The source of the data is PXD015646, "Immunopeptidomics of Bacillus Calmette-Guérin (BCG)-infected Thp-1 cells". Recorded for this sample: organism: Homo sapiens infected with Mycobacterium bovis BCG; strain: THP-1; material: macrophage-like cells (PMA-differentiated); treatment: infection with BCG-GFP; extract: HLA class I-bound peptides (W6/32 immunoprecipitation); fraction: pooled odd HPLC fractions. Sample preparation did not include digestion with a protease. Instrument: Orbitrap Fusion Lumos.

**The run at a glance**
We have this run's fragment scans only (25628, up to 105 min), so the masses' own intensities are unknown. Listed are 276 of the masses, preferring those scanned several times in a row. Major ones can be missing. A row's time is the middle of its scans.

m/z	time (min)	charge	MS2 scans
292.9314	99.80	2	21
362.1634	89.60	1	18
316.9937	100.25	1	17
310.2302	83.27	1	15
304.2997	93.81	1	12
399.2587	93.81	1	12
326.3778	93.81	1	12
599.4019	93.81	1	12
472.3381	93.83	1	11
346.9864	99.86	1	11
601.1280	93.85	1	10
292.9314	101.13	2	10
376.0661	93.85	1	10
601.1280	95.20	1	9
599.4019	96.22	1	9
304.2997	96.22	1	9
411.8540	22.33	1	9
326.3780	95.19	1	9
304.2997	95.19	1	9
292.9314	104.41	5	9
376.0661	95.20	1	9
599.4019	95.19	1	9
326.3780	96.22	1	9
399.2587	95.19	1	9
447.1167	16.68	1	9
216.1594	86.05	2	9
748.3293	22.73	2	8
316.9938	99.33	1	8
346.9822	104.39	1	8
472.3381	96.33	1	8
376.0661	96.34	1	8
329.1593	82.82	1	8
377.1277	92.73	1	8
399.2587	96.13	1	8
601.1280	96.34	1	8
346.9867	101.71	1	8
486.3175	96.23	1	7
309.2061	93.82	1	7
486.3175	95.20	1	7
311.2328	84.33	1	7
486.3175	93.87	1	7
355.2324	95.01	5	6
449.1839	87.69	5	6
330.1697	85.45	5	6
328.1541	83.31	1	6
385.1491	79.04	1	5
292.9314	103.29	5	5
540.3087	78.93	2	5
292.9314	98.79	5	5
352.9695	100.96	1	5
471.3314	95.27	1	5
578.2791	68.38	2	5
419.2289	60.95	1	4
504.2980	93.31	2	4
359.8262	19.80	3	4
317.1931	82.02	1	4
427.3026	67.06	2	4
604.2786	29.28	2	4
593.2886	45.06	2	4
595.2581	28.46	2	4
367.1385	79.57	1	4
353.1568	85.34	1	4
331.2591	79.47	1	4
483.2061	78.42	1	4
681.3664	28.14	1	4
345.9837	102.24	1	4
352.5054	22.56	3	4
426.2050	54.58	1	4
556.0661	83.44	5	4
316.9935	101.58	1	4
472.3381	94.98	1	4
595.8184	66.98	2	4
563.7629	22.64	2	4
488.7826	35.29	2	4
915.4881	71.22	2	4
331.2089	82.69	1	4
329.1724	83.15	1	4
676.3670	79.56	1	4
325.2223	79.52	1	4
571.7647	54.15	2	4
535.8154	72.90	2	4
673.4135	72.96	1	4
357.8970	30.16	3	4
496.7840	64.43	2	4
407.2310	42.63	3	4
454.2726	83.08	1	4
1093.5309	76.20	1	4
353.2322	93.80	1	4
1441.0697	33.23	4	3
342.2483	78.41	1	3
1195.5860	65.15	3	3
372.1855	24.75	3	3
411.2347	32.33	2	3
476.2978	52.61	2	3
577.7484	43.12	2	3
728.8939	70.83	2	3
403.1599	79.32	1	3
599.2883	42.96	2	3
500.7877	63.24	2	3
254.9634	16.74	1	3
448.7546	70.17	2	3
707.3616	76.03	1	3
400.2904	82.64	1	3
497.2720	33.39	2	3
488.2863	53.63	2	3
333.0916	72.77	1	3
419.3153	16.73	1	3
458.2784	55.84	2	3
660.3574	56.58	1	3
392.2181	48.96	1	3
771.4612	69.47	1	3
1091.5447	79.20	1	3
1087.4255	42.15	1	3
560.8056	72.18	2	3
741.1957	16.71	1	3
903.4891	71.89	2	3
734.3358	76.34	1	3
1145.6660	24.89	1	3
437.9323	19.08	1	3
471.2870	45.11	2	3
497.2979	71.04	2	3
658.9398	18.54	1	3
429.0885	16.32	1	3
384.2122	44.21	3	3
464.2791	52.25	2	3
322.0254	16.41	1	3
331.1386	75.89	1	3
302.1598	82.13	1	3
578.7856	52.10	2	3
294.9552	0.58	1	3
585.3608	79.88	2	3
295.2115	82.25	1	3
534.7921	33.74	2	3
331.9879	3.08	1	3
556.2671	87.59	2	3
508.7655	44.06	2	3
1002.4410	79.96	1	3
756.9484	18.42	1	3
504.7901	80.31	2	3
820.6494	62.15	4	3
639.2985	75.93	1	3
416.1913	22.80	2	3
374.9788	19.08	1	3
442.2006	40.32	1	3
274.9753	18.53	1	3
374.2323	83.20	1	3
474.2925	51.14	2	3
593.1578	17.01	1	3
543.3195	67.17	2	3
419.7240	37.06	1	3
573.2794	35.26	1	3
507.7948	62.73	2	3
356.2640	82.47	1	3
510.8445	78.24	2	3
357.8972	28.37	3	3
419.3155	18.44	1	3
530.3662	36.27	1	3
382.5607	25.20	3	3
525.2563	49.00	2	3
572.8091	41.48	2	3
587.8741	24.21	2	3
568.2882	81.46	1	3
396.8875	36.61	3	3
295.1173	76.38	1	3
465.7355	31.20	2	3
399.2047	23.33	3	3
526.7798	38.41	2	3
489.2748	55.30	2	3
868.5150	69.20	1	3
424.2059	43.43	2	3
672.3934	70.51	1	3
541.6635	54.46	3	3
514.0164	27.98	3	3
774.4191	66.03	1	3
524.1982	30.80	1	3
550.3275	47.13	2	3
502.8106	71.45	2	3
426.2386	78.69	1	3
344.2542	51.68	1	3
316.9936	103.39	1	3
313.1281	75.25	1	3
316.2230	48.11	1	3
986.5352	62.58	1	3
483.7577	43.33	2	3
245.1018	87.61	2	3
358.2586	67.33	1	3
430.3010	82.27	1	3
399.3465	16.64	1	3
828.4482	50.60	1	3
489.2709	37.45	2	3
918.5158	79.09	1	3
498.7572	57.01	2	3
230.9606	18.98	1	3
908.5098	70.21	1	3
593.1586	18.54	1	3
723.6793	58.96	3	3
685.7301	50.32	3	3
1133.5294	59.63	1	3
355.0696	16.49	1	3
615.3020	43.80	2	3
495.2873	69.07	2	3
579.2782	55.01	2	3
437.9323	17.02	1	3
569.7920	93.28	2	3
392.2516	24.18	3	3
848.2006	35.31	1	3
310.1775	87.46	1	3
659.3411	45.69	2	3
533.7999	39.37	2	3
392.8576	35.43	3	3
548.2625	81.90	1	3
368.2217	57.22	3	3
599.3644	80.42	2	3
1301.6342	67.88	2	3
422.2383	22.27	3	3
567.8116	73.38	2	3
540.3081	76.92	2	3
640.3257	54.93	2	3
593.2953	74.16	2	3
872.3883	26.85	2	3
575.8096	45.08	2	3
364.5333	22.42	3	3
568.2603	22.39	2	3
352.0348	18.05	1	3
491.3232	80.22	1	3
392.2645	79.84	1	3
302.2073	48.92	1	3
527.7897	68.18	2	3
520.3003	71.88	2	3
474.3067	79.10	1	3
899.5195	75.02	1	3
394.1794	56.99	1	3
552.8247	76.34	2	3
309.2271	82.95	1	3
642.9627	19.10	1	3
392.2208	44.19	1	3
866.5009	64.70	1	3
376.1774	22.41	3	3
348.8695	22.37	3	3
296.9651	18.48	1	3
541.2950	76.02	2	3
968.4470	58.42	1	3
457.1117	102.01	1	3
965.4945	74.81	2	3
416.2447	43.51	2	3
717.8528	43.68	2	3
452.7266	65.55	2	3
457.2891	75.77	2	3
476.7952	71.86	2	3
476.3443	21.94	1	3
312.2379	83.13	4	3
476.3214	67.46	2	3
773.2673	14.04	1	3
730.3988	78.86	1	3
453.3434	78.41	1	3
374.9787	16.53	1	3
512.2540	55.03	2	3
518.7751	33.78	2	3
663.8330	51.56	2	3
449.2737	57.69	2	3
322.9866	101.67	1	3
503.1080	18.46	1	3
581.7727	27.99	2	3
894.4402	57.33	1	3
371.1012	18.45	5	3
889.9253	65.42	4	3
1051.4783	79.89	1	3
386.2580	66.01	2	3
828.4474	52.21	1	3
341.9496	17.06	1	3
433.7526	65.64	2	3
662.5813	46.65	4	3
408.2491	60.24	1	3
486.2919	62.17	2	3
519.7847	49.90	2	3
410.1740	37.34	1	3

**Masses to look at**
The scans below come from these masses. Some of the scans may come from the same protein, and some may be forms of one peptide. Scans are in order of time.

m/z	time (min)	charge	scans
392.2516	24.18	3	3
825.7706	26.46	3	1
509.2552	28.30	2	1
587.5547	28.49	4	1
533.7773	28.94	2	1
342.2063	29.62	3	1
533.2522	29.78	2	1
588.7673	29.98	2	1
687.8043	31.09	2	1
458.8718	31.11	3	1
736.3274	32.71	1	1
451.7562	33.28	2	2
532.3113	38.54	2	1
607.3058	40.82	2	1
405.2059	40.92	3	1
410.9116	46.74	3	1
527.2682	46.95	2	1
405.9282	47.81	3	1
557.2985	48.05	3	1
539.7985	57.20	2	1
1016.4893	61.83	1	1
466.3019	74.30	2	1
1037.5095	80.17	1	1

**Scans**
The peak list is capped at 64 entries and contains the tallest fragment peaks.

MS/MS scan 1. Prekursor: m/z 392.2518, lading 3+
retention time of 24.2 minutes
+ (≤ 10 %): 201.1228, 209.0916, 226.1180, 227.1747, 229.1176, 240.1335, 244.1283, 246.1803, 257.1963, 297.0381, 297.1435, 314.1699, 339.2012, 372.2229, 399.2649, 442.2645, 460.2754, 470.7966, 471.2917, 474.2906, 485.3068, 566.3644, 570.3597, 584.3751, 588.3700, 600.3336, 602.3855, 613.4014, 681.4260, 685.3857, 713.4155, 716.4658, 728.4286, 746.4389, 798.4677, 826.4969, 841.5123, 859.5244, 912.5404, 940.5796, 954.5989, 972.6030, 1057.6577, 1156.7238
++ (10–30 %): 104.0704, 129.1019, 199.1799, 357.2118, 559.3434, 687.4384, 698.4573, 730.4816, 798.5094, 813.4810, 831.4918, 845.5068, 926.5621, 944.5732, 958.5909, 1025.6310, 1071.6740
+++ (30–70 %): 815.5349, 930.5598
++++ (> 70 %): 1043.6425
Hits: unassigned

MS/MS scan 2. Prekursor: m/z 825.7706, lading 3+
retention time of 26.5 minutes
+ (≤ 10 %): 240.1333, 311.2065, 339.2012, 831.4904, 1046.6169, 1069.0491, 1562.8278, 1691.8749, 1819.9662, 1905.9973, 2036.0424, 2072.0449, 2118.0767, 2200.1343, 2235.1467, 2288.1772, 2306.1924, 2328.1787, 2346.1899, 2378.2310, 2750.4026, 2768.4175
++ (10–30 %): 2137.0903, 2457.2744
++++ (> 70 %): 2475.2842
Hits:
#1 PAAVTESKEGTEASASKGLEKKEK (confidence 90%)
Fragment matches: b3 = 240.1333, a4 = 311.2065, b4 = 339.2012, y7 = 831.4904, y9 = 1046.6169, y20(2+) = 1069.0491, y15 = 1562.8278, y16 = 1691.8749, y17 = 1819.9662, y19 = 2036.0424, b21 = 2072.0449, y20 = 2137.0903, b22 = 2200.1343, y23 = 2378.2310, precursor = 2475.2842

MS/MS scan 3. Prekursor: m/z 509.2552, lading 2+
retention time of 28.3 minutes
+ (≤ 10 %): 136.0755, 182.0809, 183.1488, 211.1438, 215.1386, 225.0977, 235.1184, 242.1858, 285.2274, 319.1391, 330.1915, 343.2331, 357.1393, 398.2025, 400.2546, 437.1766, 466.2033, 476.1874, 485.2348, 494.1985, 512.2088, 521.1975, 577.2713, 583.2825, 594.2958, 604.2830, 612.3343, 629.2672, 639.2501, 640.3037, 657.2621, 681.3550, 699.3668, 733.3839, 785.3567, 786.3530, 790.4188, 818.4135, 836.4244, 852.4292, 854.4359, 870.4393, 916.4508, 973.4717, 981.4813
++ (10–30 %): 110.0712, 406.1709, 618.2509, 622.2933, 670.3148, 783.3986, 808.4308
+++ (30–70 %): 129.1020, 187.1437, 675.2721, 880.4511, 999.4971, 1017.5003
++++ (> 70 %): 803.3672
Hits:
#1 TLKGPDSHY (confidence 99%)
Fragment matches: Imm-H = 110.0712, Imm-Y = 136.0755, y1 = 182.0809, a2 = 187.1437, b2 = 215.1386, int(SH) = 225.0977, int(LK) = 242.1858, y2 = 319.1391, b3 = 343.2331, int(GPDS) = 357.1393, int(KGPD) = 398.2025, b4 = 400.2546, y3 = 406.1709, int(PDSH) = 437.1766, y4 = 521.1975, b6 = 612.3343, y5 = 618.2509, y6-H2O = 657.2621, y6 = 675.2721, b7-H2O = 681.3550, b7 = 699.3668, y7-H2O = 785.3567, y7 = 803.3672, a8 = 808.4308, b8-H2O = 818.4135, b8 = 836.4244, y8 = 916.4508, precursor = 1017.5003

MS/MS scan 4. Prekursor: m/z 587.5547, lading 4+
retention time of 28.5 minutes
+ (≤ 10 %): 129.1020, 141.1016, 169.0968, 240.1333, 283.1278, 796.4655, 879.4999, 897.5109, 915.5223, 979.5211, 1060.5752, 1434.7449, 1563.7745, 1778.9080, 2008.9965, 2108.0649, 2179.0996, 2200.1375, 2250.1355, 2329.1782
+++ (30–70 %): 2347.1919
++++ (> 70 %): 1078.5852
Against scan 2, this peptide measures about 128.10 Da lighter. Recurring here: scan 2's b3 and b22. Moved by the same mass: scan 2's y15 to 1434.7449 (y14 here), y16 to 1563.7745 (y15 here), y20 to 2008.9965 (y19 here), y23 to 2250.1355 (y22 here).
Hits:
#1 PAAVTESKEGTEASASKGLEKKE (confidence 90%)
Fragment matches: a2 = 141.1016, b2 = 169.0968, b3 = 240.1333, y14 = 1434.7449, y15 = 1563.7745, y17 = 1778.9080, y19 = 2008.9965, y20 = 2108.0649, y21 = 2179.0996, b22 = 2200.1375, y22 = 2250.1355, precursor = 2347.1919

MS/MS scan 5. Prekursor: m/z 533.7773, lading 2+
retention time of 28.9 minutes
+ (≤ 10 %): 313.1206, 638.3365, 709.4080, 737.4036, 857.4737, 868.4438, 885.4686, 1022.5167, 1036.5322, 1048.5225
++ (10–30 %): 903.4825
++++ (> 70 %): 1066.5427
Hits:
#1 SPRRGTVMY (confidence 90%)
Fragment matches: y2 = 313.1206, b6-NH3 = 638.3365, b7-NH3 = 737.4036, a8 = 857.4737, b8-NH3 = 868.4438, b8 = 885.4686, precursor = 1066.5427

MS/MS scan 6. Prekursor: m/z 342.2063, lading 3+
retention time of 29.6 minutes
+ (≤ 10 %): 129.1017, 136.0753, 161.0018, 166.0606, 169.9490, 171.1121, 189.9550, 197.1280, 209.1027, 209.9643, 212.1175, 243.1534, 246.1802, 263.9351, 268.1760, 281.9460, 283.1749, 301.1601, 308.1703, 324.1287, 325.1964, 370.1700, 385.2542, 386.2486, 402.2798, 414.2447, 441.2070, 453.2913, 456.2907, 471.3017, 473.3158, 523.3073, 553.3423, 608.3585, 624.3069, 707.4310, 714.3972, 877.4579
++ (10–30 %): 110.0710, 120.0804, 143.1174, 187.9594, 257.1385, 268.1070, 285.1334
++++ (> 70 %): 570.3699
Hits:
#1 GLFHPARKV (confidence 99%)
Fragment matches: Imm-H = 110.0710, Imm-F = 120.0804, a2 = 143.1174, b2 = 171.1121, y2 = 246.1802, int(FH-CO) = 257.1385, int(FH) = 285.1334, int(PAR) = 325.1964, y3-NH3 = 385.2542, y3 = 402.2798, int(PARK) = 453.2913, y4-NH3 = 456.2907, y4 = 473.3158, y5-NH3 = 553.3423, y5 = 570.3699, y6 = 707.4310

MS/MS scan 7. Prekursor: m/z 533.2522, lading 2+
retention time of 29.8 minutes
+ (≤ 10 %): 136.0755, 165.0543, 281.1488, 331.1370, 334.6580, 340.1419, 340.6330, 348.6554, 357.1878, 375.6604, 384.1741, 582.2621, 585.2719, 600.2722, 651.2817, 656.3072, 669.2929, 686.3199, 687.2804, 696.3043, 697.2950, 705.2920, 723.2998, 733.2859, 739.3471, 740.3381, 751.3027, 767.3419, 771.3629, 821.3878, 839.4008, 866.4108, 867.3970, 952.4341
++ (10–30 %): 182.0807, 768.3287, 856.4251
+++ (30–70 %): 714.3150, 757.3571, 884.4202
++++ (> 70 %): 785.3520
Hits:
#1 EARENNAVY (confidence 99%)
Fragment matches: Imm-Y = 136.0755, y1 = 182.0807, y2 = 281.1488, b6-H2O(2+) = 348.6554, b3 = 357.1878, b7-H2O(2+) = 384.1741, b5-H2O = 582.2621, b5 = 600.2722, a6 = 686.3199, b6-H2O = 696.3043, b6-NH3 = 697.2950, b6 = 714.3150, a7 = 757.3571, b7-H2O = 767.3419, b7-NH3 = 768.3287, b7 = 785.3520, a8 = 856.4251, b8-H2O = 866.4108, b8-NH3 = 867.3970, b8 = 884.4202

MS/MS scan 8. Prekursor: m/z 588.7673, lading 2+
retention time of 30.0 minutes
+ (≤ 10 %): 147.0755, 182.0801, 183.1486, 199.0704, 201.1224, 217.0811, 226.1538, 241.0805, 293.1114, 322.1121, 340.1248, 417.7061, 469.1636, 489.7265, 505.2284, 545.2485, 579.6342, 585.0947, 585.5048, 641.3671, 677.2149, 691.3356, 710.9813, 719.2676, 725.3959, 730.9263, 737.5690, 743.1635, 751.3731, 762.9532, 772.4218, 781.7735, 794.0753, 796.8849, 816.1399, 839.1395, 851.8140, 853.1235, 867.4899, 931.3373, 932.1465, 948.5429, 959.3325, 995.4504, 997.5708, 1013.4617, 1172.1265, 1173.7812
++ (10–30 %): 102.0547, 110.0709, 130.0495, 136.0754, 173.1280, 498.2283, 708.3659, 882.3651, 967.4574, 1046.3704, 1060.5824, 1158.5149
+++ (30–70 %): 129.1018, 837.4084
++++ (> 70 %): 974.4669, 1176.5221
Hits:
#1 SDHEQRELY (confidence 99%)
Fragment matches: Imm-E = 102.0547, Imm-H = 110.0709, Imm-Y = 136.0754, y1 = 182.0801, b3-H2O = 322.1121, b3 = 340.1248, b4 = 469.1636, b8(2+) = 498.2283, y8(2+) = 545.2485, y5-NH3 = 691.3356, y5 = 708.3659, y6 = 837.4084, b7 = 882.3651, a8 = 967.4574, y7 = 974.4669, b8 = 995.4504, precursor = 1176.5221

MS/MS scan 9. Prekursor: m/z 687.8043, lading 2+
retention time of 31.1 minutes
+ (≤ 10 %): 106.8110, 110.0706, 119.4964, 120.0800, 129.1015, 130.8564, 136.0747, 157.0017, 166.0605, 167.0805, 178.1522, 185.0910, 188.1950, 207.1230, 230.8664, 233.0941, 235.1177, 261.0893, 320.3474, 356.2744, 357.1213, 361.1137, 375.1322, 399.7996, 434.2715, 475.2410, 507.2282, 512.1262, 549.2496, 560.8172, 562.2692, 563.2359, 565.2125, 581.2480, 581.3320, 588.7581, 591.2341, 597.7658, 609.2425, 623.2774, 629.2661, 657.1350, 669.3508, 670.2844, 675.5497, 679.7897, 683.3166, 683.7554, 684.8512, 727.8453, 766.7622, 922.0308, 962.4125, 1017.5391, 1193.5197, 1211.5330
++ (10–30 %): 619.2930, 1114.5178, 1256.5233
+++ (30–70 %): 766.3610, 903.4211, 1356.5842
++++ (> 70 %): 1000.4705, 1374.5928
Hits:
#1 EMNPHFGSHRY (confidence 99%)
Fragment matches: Imm-H = 110.0706, Imm-F = 120.0800, Imm-Y = 136.0747, int(PH-CO) = 207.1230, a2 = 233.0941, int(PH) = 235.1177, b2 = 261.0893, b3-H2O = 357.1213, b3 = 375.1322, y3 = 475.2410, y9-NH3(2+) = 549.2496, y4 = 562.2692, a5 = 581.2480, b10-NH3(2+) = 588.7581, b5-H2O = 591.2341, b5 = 609.2425, y5 = 619.2930, y10(2+) = 623.2774, y6 = 766.3610, y7 = 903.4211, y8 = 1000.4705, y9 = 1114.5178, b10 = 1193.5197, precursor = 1374.5928

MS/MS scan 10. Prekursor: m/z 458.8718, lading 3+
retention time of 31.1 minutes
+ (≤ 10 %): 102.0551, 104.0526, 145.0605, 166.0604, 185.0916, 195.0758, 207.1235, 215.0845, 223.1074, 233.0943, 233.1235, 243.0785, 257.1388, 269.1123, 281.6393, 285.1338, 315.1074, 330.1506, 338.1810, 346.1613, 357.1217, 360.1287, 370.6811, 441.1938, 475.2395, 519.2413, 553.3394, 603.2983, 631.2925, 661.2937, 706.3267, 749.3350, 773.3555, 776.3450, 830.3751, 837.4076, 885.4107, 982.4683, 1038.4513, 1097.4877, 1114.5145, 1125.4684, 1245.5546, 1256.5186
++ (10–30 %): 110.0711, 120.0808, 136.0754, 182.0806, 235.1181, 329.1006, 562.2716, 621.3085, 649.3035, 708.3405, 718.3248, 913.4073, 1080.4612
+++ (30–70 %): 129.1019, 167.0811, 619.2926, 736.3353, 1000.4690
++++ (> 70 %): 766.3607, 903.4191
The same neutral mass as scan 9, at another charge and at about the same time. Shared peaks include scan 9's y3, y4, y5, y6, y7, y8 and y9.
Hits:
#1 EMNPHFGSHRY (confidence 99%)
Fragment matches: a1 = 102.0551, Imm-M = 104.0526, Imm-H = 110.0711, Imm-F = 120.0808, Imm-Y = 136.0754, int(GS) = 145.0605, y1 = 182.0806, int(PH-CO) = 207.1235, a2 = 233.0943, int(PH) = 235.1181, b2-H2O = 243.0785, int(HF-CO) = 257.1388, y4(2+) = 281.6393, int(HF) = 285.1338, y2 = 338.1810, b3-H2O = 357.1217, y3 = 475.2395, y4 = 562.2716, y5 = 619.2926, y6-NH3 = 749.3350, y6 = 766.3607, y7-H2O = 885.4107, y7 = 903.4191, y8-H2O = 982.4683, y8 = 1000.4690, y9-NH3 = 1097.4877, y9 = 1114.5145, y10 = 1245.5546

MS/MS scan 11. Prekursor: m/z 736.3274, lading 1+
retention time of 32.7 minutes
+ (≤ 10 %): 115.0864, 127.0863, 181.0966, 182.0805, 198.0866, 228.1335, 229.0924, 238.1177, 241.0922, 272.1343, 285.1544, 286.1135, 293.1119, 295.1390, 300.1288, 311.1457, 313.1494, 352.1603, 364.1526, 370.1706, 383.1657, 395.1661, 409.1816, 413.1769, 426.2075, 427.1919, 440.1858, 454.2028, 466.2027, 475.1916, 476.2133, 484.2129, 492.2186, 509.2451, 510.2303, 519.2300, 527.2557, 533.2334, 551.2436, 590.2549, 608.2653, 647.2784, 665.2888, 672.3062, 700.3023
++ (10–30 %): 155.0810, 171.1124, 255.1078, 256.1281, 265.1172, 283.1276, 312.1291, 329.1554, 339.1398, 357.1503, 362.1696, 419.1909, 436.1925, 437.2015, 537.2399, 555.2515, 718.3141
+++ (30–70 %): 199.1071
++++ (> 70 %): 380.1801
Hits:
#1 AGGGGGPTY (confidence 99%)
Fragment matches: int(GP-CO) = 127.0863, int(GP) = 155.0810, int(PT-CO) = 171.1124, int(PT-H2O) = 181.0966, y1 = 182.0805, int(PT) = 199.1071, int(GGGG) = 229.0924, int(GPT-H2O) = 238.1177, int(GPT) = 256.1281, y2-H2O = 265.1172, a5 = 272.1343, y2 = 283.1276, b5 = 300.1288, int(GGPT) = 313.1494, a6 = 329.1554, b6-H2O = 339.1398, b6 = 357.1503, y3-H2O = 362.1696, y3 = 380.1801, y4-H2O = 419.1909, a7 = 426.2075, b7-H2O = 436.1925, y4 = 437.2015, b7 = 454.2028, y5-H2O = 476.2133, a8 = 527.2557, y6-H2O = 533.2334, b8-H2O = 537.2399, y6 = 551.2436, b8 = 555.2515, y7-H2O = 590.2549, y7 = 608.2653, y8-H2O = 647.2784, y8 = 665.2888, precursor-H2O = 718.3141

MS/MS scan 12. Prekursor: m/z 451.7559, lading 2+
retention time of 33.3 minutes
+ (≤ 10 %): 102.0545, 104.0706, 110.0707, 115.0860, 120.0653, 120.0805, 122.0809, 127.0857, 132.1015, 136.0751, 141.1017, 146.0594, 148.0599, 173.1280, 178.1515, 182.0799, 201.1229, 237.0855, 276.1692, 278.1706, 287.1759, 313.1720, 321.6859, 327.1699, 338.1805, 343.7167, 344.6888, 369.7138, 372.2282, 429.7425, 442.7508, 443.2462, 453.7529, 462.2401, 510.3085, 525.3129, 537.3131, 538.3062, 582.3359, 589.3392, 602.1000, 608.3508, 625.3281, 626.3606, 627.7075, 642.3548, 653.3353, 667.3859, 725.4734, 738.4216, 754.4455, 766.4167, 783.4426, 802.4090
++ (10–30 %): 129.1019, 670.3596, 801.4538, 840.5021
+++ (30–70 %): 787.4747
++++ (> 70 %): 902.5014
Hits: no peptide assigned

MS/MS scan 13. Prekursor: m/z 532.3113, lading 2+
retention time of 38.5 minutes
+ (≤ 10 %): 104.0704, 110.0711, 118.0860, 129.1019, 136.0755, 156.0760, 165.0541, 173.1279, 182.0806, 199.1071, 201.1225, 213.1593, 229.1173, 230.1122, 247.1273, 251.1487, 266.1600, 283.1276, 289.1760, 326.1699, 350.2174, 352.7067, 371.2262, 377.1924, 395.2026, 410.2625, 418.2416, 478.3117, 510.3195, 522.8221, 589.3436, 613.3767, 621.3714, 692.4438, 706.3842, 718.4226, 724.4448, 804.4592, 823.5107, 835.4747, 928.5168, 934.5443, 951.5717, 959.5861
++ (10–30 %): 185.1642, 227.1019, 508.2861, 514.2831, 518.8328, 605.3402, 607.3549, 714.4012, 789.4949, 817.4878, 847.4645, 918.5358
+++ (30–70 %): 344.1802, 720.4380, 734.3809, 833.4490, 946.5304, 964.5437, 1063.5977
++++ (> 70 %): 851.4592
Hits:
#1 VLHKELPEV (confidence 99%)
Fragment matches: Imm-H = 110.0711, y1 = 118.0860, a2 = 185.1642, int(PE-CO) = 199.1071, b2 = 213.1593, int(PE) = 227.1019, y2-H2O = 229.1173, y2 = 247.1273, int(LH) = 251.1487, int(HK) = 266.1600, y3-H2O = 326.1699, y3 = 344.1802, b3 = 350.2174, int(KEL) = 371.2262, int(HKE-H2O) = 377.1924, int(HKE) = 395.2026, b4 = 478.3117, int(LHKE) = 508.2861, b5-H2O = 589.3436, b5 = 607.3549, a6 = 692.4438, y6 = 714.4012, b6 = 720.4380, a7 = 789.4949, b7 = 817.4878, y7-H2O = 833.4490, y7 = 851.4592, a8 = 918.5358, b8-H2O = 928.5168, b8 = 946.5304, y8 = 964.5437

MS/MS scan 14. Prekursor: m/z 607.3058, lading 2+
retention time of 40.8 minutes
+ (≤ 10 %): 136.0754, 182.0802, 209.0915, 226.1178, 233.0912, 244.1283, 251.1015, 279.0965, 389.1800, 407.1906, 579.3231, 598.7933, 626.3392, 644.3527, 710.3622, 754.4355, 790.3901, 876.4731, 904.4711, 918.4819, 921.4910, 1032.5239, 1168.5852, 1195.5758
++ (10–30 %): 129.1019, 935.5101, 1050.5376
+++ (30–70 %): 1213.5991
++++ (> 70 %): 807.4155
Hits:
#1 YDKPMRIQY (confidence 99%)
Fragment matches: Imm-Y = 136.0754, y1 = 182.0802, int(DK) = 244.1283, a2 = 251.1015, b2 = 279.0965, b3-H2O = 389.1800, b3 = 407.1906, y4 = 579.3231, precursor-NH3(2+) = 598.7933, int(PMRIQ) = 626.3392, y5 = 710.3622, y6-NH3 = 790.3901, y6 = 807.4155, a7 = 876.4731, b7 = 904.4711, y7-NH3 = 918.4819, y7 = 935.5101, b8 = 1032.5239, y8 = 1050.5376, precursor = 1213.5991

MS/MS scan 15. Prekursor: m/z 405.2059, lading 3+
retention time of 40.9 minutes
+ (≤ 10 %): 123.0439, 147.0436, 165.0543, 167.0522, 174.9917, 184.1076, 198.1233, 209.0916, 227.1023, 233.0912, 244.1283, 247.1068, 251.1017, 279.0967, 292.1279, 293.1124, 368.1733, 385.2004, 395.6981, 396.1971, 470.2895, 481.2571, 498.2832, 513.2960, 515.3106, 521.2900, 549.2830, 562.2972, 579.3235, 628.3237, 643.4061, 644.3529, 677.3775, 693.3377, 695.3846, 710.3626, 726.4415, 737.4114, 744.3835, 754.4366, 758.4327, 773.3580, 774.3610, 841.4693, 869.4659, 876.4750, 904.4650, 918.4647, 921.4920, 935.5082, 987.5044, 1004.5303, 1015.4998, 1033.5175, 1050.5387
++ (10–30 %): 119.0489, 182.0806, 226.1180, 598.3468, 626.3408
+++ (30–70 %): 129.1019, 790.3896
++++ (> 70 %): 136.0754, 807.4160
Same neutral mass as scan 14, at another charge and at about the same time. Recurring here: that scan's b2, b7, y1, y4, y5, y6, y7 and y8.
Hits:
#1 YDKPMRIQY (confidence 99%)
Fragment matches: Imm-Y = 136.0754, y1 = 182.0806, int(DK) = 244.1283, a2 = 251.1017, b2 = 279.0967, y2-H2O = 292.1279, y2-NH3 = 293.1124, int(PMR) = 385.2004, y6-NH3(2+) = 395.6981, b6(2+) = 396.1971, int(PMRI) = 498.2832, int(KPMR) = 513.2960, y4-NH3 = 562.2972, y4 = 579.3235, int(PMRIQ) = 626.3408, y5-NH3 = 693.3377, y5 = 710.3626, b6-NH3 = 774.3610, y6-NH3 = 790.3896, y6 = 807.4160, a7 = 876.4750, b7 = 904.4650, y7 = 935.5082, b8-NH3 = 1015.4998, y8-NH3 = 1033.5175, y8 = 1050.5387

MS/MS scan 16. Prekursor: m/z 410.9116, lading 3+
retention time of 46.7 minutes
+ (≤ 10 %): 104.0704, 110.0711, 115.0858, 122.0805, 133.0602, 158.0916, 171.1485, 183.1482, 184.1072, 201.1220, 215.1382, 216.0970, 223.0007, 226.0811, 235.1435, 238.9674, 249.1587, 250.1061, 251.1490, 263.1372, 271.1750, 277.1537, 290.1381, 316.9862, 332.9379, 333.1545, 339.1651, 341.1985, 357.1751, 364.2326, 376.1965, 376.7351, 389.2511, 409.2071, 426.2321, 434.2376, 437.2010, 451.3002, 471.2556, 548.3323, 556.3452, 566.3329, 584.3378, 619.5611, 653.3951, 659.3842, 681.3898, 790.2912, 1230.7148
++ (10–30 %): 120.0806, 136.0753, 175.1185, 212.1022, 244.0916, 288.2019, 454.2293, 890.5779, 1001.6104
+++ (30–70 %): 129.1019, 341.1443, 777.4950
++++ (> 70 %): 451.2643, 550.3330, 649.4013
Hits:
#1 PNEIKVVYLR (confidence 99%)
Fragment matches: Imm-Y = 136.0753, y1-NH3 = 158.0916, y1 = 175.1185, a2 = 184.1072, b2 = 212.1022, int(NE-CO) = 216.0970, int(NE-H2O) = 226.0811, int(VY-CO) = 235.1435, int(NE) = 244.0916, int(YL-CO) = 249.1587, int(VY) = 263.1372, y2-NH3 = 271.1750, int(YL) = 277.1537, y2 = 288.2019, int(NEI-H2O) = 339.1651, b3 = 341.1443, b6(2+) = 341.1985, int(NEI) = 357.1751, y6(2+) = 389.2511, a4 = 426.2321, y3-NH3 = 434.2376, b4-NH3 = 437.2010, y3 = 451.2643, b4 = 454.2293, y4 = 550.3330, y5 = 649.4013, a6 = 653.3951, b6 = 681.3898, y6 = 777.4950, y7 = 890.5779, y8-H2O = 1001.6104, precursor = 1230.7148

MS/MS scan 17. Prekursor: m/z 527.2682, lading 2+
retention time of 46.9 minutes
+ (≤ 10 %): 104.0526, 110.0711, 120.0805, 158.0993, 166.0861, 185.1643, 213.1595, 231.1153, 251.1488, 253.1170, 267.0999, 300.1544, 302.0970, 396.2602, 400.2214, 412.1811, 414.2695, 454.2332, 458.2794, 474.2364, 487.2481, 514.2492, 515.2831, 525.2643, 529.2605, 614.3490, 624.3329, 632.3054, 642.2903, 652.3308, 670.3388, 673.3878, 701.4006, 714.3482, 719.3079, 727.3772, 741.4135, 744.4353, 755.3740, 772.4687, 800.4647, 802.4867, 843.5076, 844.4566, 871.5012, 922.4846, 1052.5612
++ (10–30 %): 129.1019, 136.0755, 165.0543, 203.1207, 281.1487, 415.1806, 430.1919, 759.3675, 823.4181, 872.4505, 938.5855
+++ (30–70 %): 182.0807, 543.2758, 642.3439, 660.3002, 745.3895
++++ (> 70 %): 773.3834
Hits:
#1 MVKDGEIVY (confidence 99%)
Fragment matches: Imm-M = 104.0526, Imm-Y = 136.0755, y1 = 182.0807, int(IV-CO) = 185.1643, a2 = 203.1207, int(IV) = 213.1595, b2 = 231.1153, y2 = 281.1487, int(GEI) = 300.1544, int(DGE) = 302.0970, int(DGEI) = 415.1806, int(KDGE) = 430.1919, b4 = 474.2364, a6 = 632.3054, b6-H2O = 642.2903, b6 = 660.3002, a7 = 745.3895, b7-H2O = 755.3740, b7 = 773.3834, y7 = 823.4181, a8 = 844.4566, b8 = 872.4505, y8 = 922.4846

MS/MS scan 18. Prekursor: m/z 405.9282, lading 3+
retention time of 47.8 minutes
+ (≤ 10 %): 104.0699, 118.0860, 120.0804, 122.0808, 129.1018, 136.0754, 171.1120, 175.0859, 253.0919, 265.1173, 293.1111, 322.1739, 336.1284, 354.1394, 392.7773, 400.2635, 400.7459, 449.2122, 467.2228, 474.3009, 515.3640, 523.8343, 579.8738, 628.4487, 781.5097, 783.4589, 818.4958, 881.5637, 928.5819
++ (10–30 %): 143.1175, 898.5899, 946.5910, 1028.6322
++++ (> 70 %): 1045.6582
Hits:
#1 GLFNRIIRKV (confidence 99%)
Fragment matches: y1 = 118.0860, Imm-F = 120.0804, a2 = 143.1175, b2 = 171.1120, y6(2+) = 392.7773, y4 = 515.3640, y9(2+) = 579.8738, y5 = 628.4487, y7-NH3 = 881.5637, y7 = 898.5899, y8-NH3 = 1028.6322, y8 = 1045.6582

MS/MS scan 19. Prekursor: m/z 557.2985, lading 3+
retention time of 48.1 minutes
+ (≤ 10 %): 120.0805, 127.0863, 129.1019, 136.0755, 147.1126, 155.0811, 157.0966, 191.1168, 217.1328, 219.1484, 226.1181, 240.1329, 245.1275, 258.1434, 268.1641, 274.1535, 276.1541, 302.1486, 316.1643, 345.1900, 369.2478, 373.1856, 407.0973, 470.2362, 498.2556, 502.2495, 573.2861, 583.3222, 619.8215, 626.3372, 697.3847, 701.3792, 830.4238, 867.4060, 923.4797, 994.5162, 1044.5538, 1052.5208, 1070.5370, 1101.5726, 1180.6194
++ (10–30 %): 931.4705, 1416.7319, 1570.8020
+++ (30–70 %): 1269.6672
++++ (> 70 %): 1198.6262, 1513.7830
Hits:
#1 VGPFAPGITEKAPEEK (confidence 99%)
Fragment matches: Imm-F = 120.0805, int(GP-CO) = 127.0863, a2 = 129.1019, y1 = 147.1126, int(GP) = 155.0811, b2 = 157.0966, int(PF-CO) = 217.1328, int(APG) = 226.1181, int(PF) = 245.1275, y2-H2O = 258.1434, int(PGI) = 268.1641, y2 = 276.1541, int(GPF) = 302.1486, int(PFA) = 316.1643, int(GPFA) = 373.1856, int(PFAPG) = 470.2362, int(PGITE) = 498.2556, y4 = 502.2495, y5 = 573.2861, int(PFAPGI) = 583.3222, y6 = 701.3792, y7 = 830.4238, y8 = 931.4705, y9 = 1044.5538, y10 = 1101.5726, y11-H2O = 1180.6194, y11 = 1198.6262, y12 = 1269.6672, y13 = 1416.7319, y14 = 1513.7830, y15 = 1570.8020

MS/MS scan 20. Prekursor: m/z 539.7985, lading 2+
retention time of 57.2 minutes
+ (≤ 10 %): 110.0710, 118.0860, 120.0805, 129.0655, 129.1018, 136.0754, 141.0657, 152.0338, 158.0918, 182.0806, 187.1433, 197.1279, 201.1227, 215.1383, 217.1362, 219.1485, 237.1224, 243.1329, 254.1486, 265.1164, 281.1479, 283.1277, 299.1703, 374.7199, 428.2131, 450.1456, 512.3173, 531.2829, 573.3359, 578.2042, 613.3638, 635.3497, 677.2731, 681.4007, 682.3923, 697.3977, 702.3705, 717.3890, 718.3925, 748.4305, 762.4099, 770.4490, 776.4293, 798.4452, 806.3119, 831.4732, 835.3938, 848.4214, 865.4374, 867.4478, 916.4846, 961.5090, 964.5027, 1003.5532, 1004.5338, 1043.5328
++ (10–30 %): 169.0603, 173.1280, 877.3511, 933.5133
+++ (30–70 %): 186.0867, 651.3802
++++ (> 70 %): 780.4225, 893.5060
Hits:
#1 GQIELRTYV (confidence 99%)
Fragment matches: y1 = 118.0860, Imm-Y = 136.0754, a2 = 158.0918, b2-NH3 = 169.0603, b2 = 186.0867, int(IE-CO) = 215.1383, int(TY-CO) = 237.1224, int(IE) = 243.1329, int(TY) = 265.1164, y2 = 281.1479, b3 = 299.1703, b4 = 428.2131, int(IELR) = 512.3173, precursor-NH3(2+) = 531.2829, y5 = 651.3802, b6 = 697.3977, y6-H2O = 762.4099, a7 = 770.4490, y6 = 780.4225, b7 = 798.4452, y7 = 893.5060, a8 = 933.5133, b8 = 961.5090, y8-H2O = 1003.5532, y8-NH3 = 1004.5338

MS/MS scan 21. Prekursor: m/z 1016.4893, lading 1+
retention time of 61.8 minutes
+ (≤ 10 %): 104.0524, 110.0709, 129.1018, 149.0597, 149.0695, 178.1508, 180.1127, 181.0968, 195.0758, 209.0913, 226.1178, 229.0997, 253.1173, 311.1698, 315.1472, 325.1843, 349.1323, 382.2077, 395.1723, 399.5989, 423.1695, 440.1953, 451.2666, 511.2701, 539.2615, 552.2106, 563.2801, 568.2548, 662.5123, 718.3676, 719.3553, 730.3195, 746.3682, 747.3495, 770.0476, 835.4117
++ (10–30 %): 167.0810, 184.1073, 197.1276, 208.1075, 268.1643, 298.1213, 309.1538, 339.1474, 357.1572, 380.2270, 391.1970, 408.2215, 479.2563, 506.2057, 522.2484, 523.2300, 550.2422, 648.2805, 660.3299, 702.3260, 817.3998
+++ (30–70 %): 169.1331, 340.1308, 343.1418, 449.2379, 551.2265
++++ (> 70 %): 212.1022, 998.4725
Hits:
#1 QPMPNPVAY (confidence 99%)
Fragment matches: Imm-M = 104.0524, b2 = 226.1178, y2 = 253.1173, int(PVA) = 268.1643, int(PNP) = 309.1538, int(NPV) = 311.1698, int(MPN) = 343.1418, b3 = 357.1572, int(NPVA) = 382.2077, int(PNPV) = 408.2215, int(PMPN) = 440.1953, y4 = 449.2379, int(PNPVA) = 479.2563, b5-H2O = 550.2422, b5-NH3 = 551.2265, y5 = 563.2801, b5 = 568.2548, b6-NH3 = 648.2805, y6 = 660.3299, b7-H2O = 746.3682, b7-NH3 = 747.3495, b8-H2O = 817.3998, b8 = 835.4117, precursor-H2O = 998.4725

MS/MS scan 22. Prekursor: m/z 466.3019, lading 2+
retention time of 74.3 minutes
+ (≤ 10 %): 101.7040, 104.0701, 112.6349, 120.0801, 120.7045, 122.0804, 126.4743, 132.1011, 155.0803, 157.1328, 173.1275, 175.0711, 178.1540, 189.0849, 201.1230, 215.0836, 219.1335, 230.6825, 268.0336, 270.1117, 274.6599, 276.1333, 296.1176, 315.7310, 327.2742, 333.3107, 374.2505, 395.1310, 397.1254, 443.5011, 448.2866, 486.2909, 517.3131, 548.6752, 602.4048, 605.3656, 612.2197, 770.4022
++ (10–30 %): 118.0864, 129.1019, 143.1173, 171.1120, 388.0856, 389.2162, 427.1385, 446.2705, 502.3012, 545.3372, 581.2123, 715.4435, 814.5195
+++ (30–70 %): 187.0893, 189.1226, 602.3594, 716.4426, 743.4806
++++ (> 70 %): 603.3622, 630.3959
Hits:
#1 KIFGALIAV (confidence 90%)
#2 KGFLALLGL (confidence 10%)
More than one sequence is compatible with the scan.
Fragment matches for the first candidate: y1 = 118.0864, Imm-F = 120.0801, y2-H2O = 171.1120, y2 = 189.1226, int(FGA) = 276.1333, int(IFGA) = 389.2162, b4 = 446.2705, b5 = 517.3131, a6 = 602.4048, b6 = 630.3959, b7 = 743.4806, b8 = 814.5195

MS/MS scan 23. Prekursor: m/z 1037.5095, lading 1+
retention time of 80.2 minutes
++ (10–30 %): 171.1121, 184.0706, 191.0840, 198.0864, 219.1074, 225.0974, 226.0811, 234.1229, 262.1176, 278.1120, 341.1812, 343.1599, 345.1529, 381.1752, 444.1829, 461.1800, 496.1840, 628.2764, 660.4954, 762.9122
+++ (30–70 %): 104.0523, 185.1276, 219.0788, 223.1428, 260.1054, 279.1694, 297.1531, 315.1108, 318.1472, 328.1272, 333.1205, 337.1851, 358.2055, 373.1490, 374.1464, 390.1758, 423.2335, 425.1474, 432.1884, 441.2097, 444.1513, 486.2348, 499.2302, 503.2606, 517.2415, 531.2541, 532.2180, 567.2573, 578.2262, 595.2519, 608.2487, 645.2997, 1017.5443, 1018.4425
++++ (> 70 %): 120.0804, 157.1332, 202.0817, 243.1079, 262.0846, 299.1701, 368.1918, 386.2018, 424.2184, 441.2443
Hits:
#1 ALNSMQNFL (confidence 99%)
Fragment matches: Imm-M = 104.0523, Imm-F = 120.0804, a2 = 157.1332, b2 = 185.1276, y2 = 279.1694, b3 = 299.1701, int(NSM-H2O) = 315.1108, int(NSM) = 333.1205, a4 = 358.2055, b4-H2O = 368.1918, int(MQN) = 374.1464, b4 = 386.2018, int(QNF) = 390.1758, int(NSMQ) = 461.1800, b5-H2O = 499.2302, y4-H2O = 503.2606, b5 = 517.2415, b6-NH3 = 628.2764, b6 = 645.2997

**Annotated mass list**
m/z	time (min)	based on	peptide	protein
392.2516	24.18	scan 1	no label	-
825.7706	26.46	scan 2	PAAVTESKEGTEASASKGLEKKEK	HM13
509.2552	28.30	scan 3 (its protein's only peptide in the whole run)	TLKGPDSHY	BTBD1 (or a close relative) (rests on one peptide)
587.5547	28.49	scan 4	PAAVTESKEGTEASASKGLEKKE	HM13
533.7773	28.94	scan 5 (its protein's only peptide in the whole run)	SPRRGTVMY	TBCB (rests on one peptide)
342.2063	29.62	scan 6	GLFHPARKV	SF3B1
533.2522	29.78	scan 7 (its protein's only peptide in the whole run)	EARENNAVY	SH3BGRL (rests on one peptide)
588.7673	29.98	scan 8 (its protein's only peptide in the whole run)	SDHEQRELY	CAMTA1 (or a close relative) (rests on one peptide)
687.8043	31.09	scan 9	EMNPHFGSHRY	DHX9
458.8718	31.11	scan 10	EMNPHFGSHRY	DHX9
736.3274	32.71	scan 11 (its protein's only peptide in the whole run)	AGGGGGPTY	SRRT (rests on one peptide)
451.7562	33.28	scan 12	no label	-
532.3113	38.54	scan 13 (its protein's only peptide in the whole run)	VLHKELPEV	MGLL (rests on one peptide)
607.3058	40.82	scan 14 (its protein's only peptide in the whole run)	YDKPMRIQY	SNRPA (rests on one peptide)
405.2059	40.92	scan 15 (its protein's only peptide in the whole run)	YDKPMRIQY	SNRPA (rests on one peptide)
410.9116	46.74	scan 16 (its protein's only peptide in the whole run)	PNEIKVVYLR	RPL12 (rests on one peptide)
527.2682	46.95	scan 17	MVKDGEIVY	HERC2
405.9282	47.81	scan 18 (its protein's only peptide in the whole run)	GLFNRIIRKV	NAT10 (rests on one peptide)
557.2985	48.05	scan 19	VGPFAPGITEKAPEEK	PLIN3
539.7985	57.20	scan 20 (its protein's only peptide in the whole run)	GQIELRTYV	ENDOG (rests on one peptide)
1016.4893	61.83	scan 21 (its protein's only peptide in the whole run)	QPMPNPVAY	LMF1 (rests on one peptide)
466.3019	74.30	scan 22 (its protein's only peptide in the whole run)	KIFGALIAV	SLC35B3 (rests on one peptide)
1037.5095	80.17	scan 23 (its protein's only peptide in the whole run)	ALNSMQNFL	PPME1 (rests on one peptide)

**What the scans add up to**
- Scans 2 and 4: 2 peptides of Signal peptide peptidase (HM13, Q8TCT9, Homo sapiens). These scans cover residues 354-377 of its 377 residues.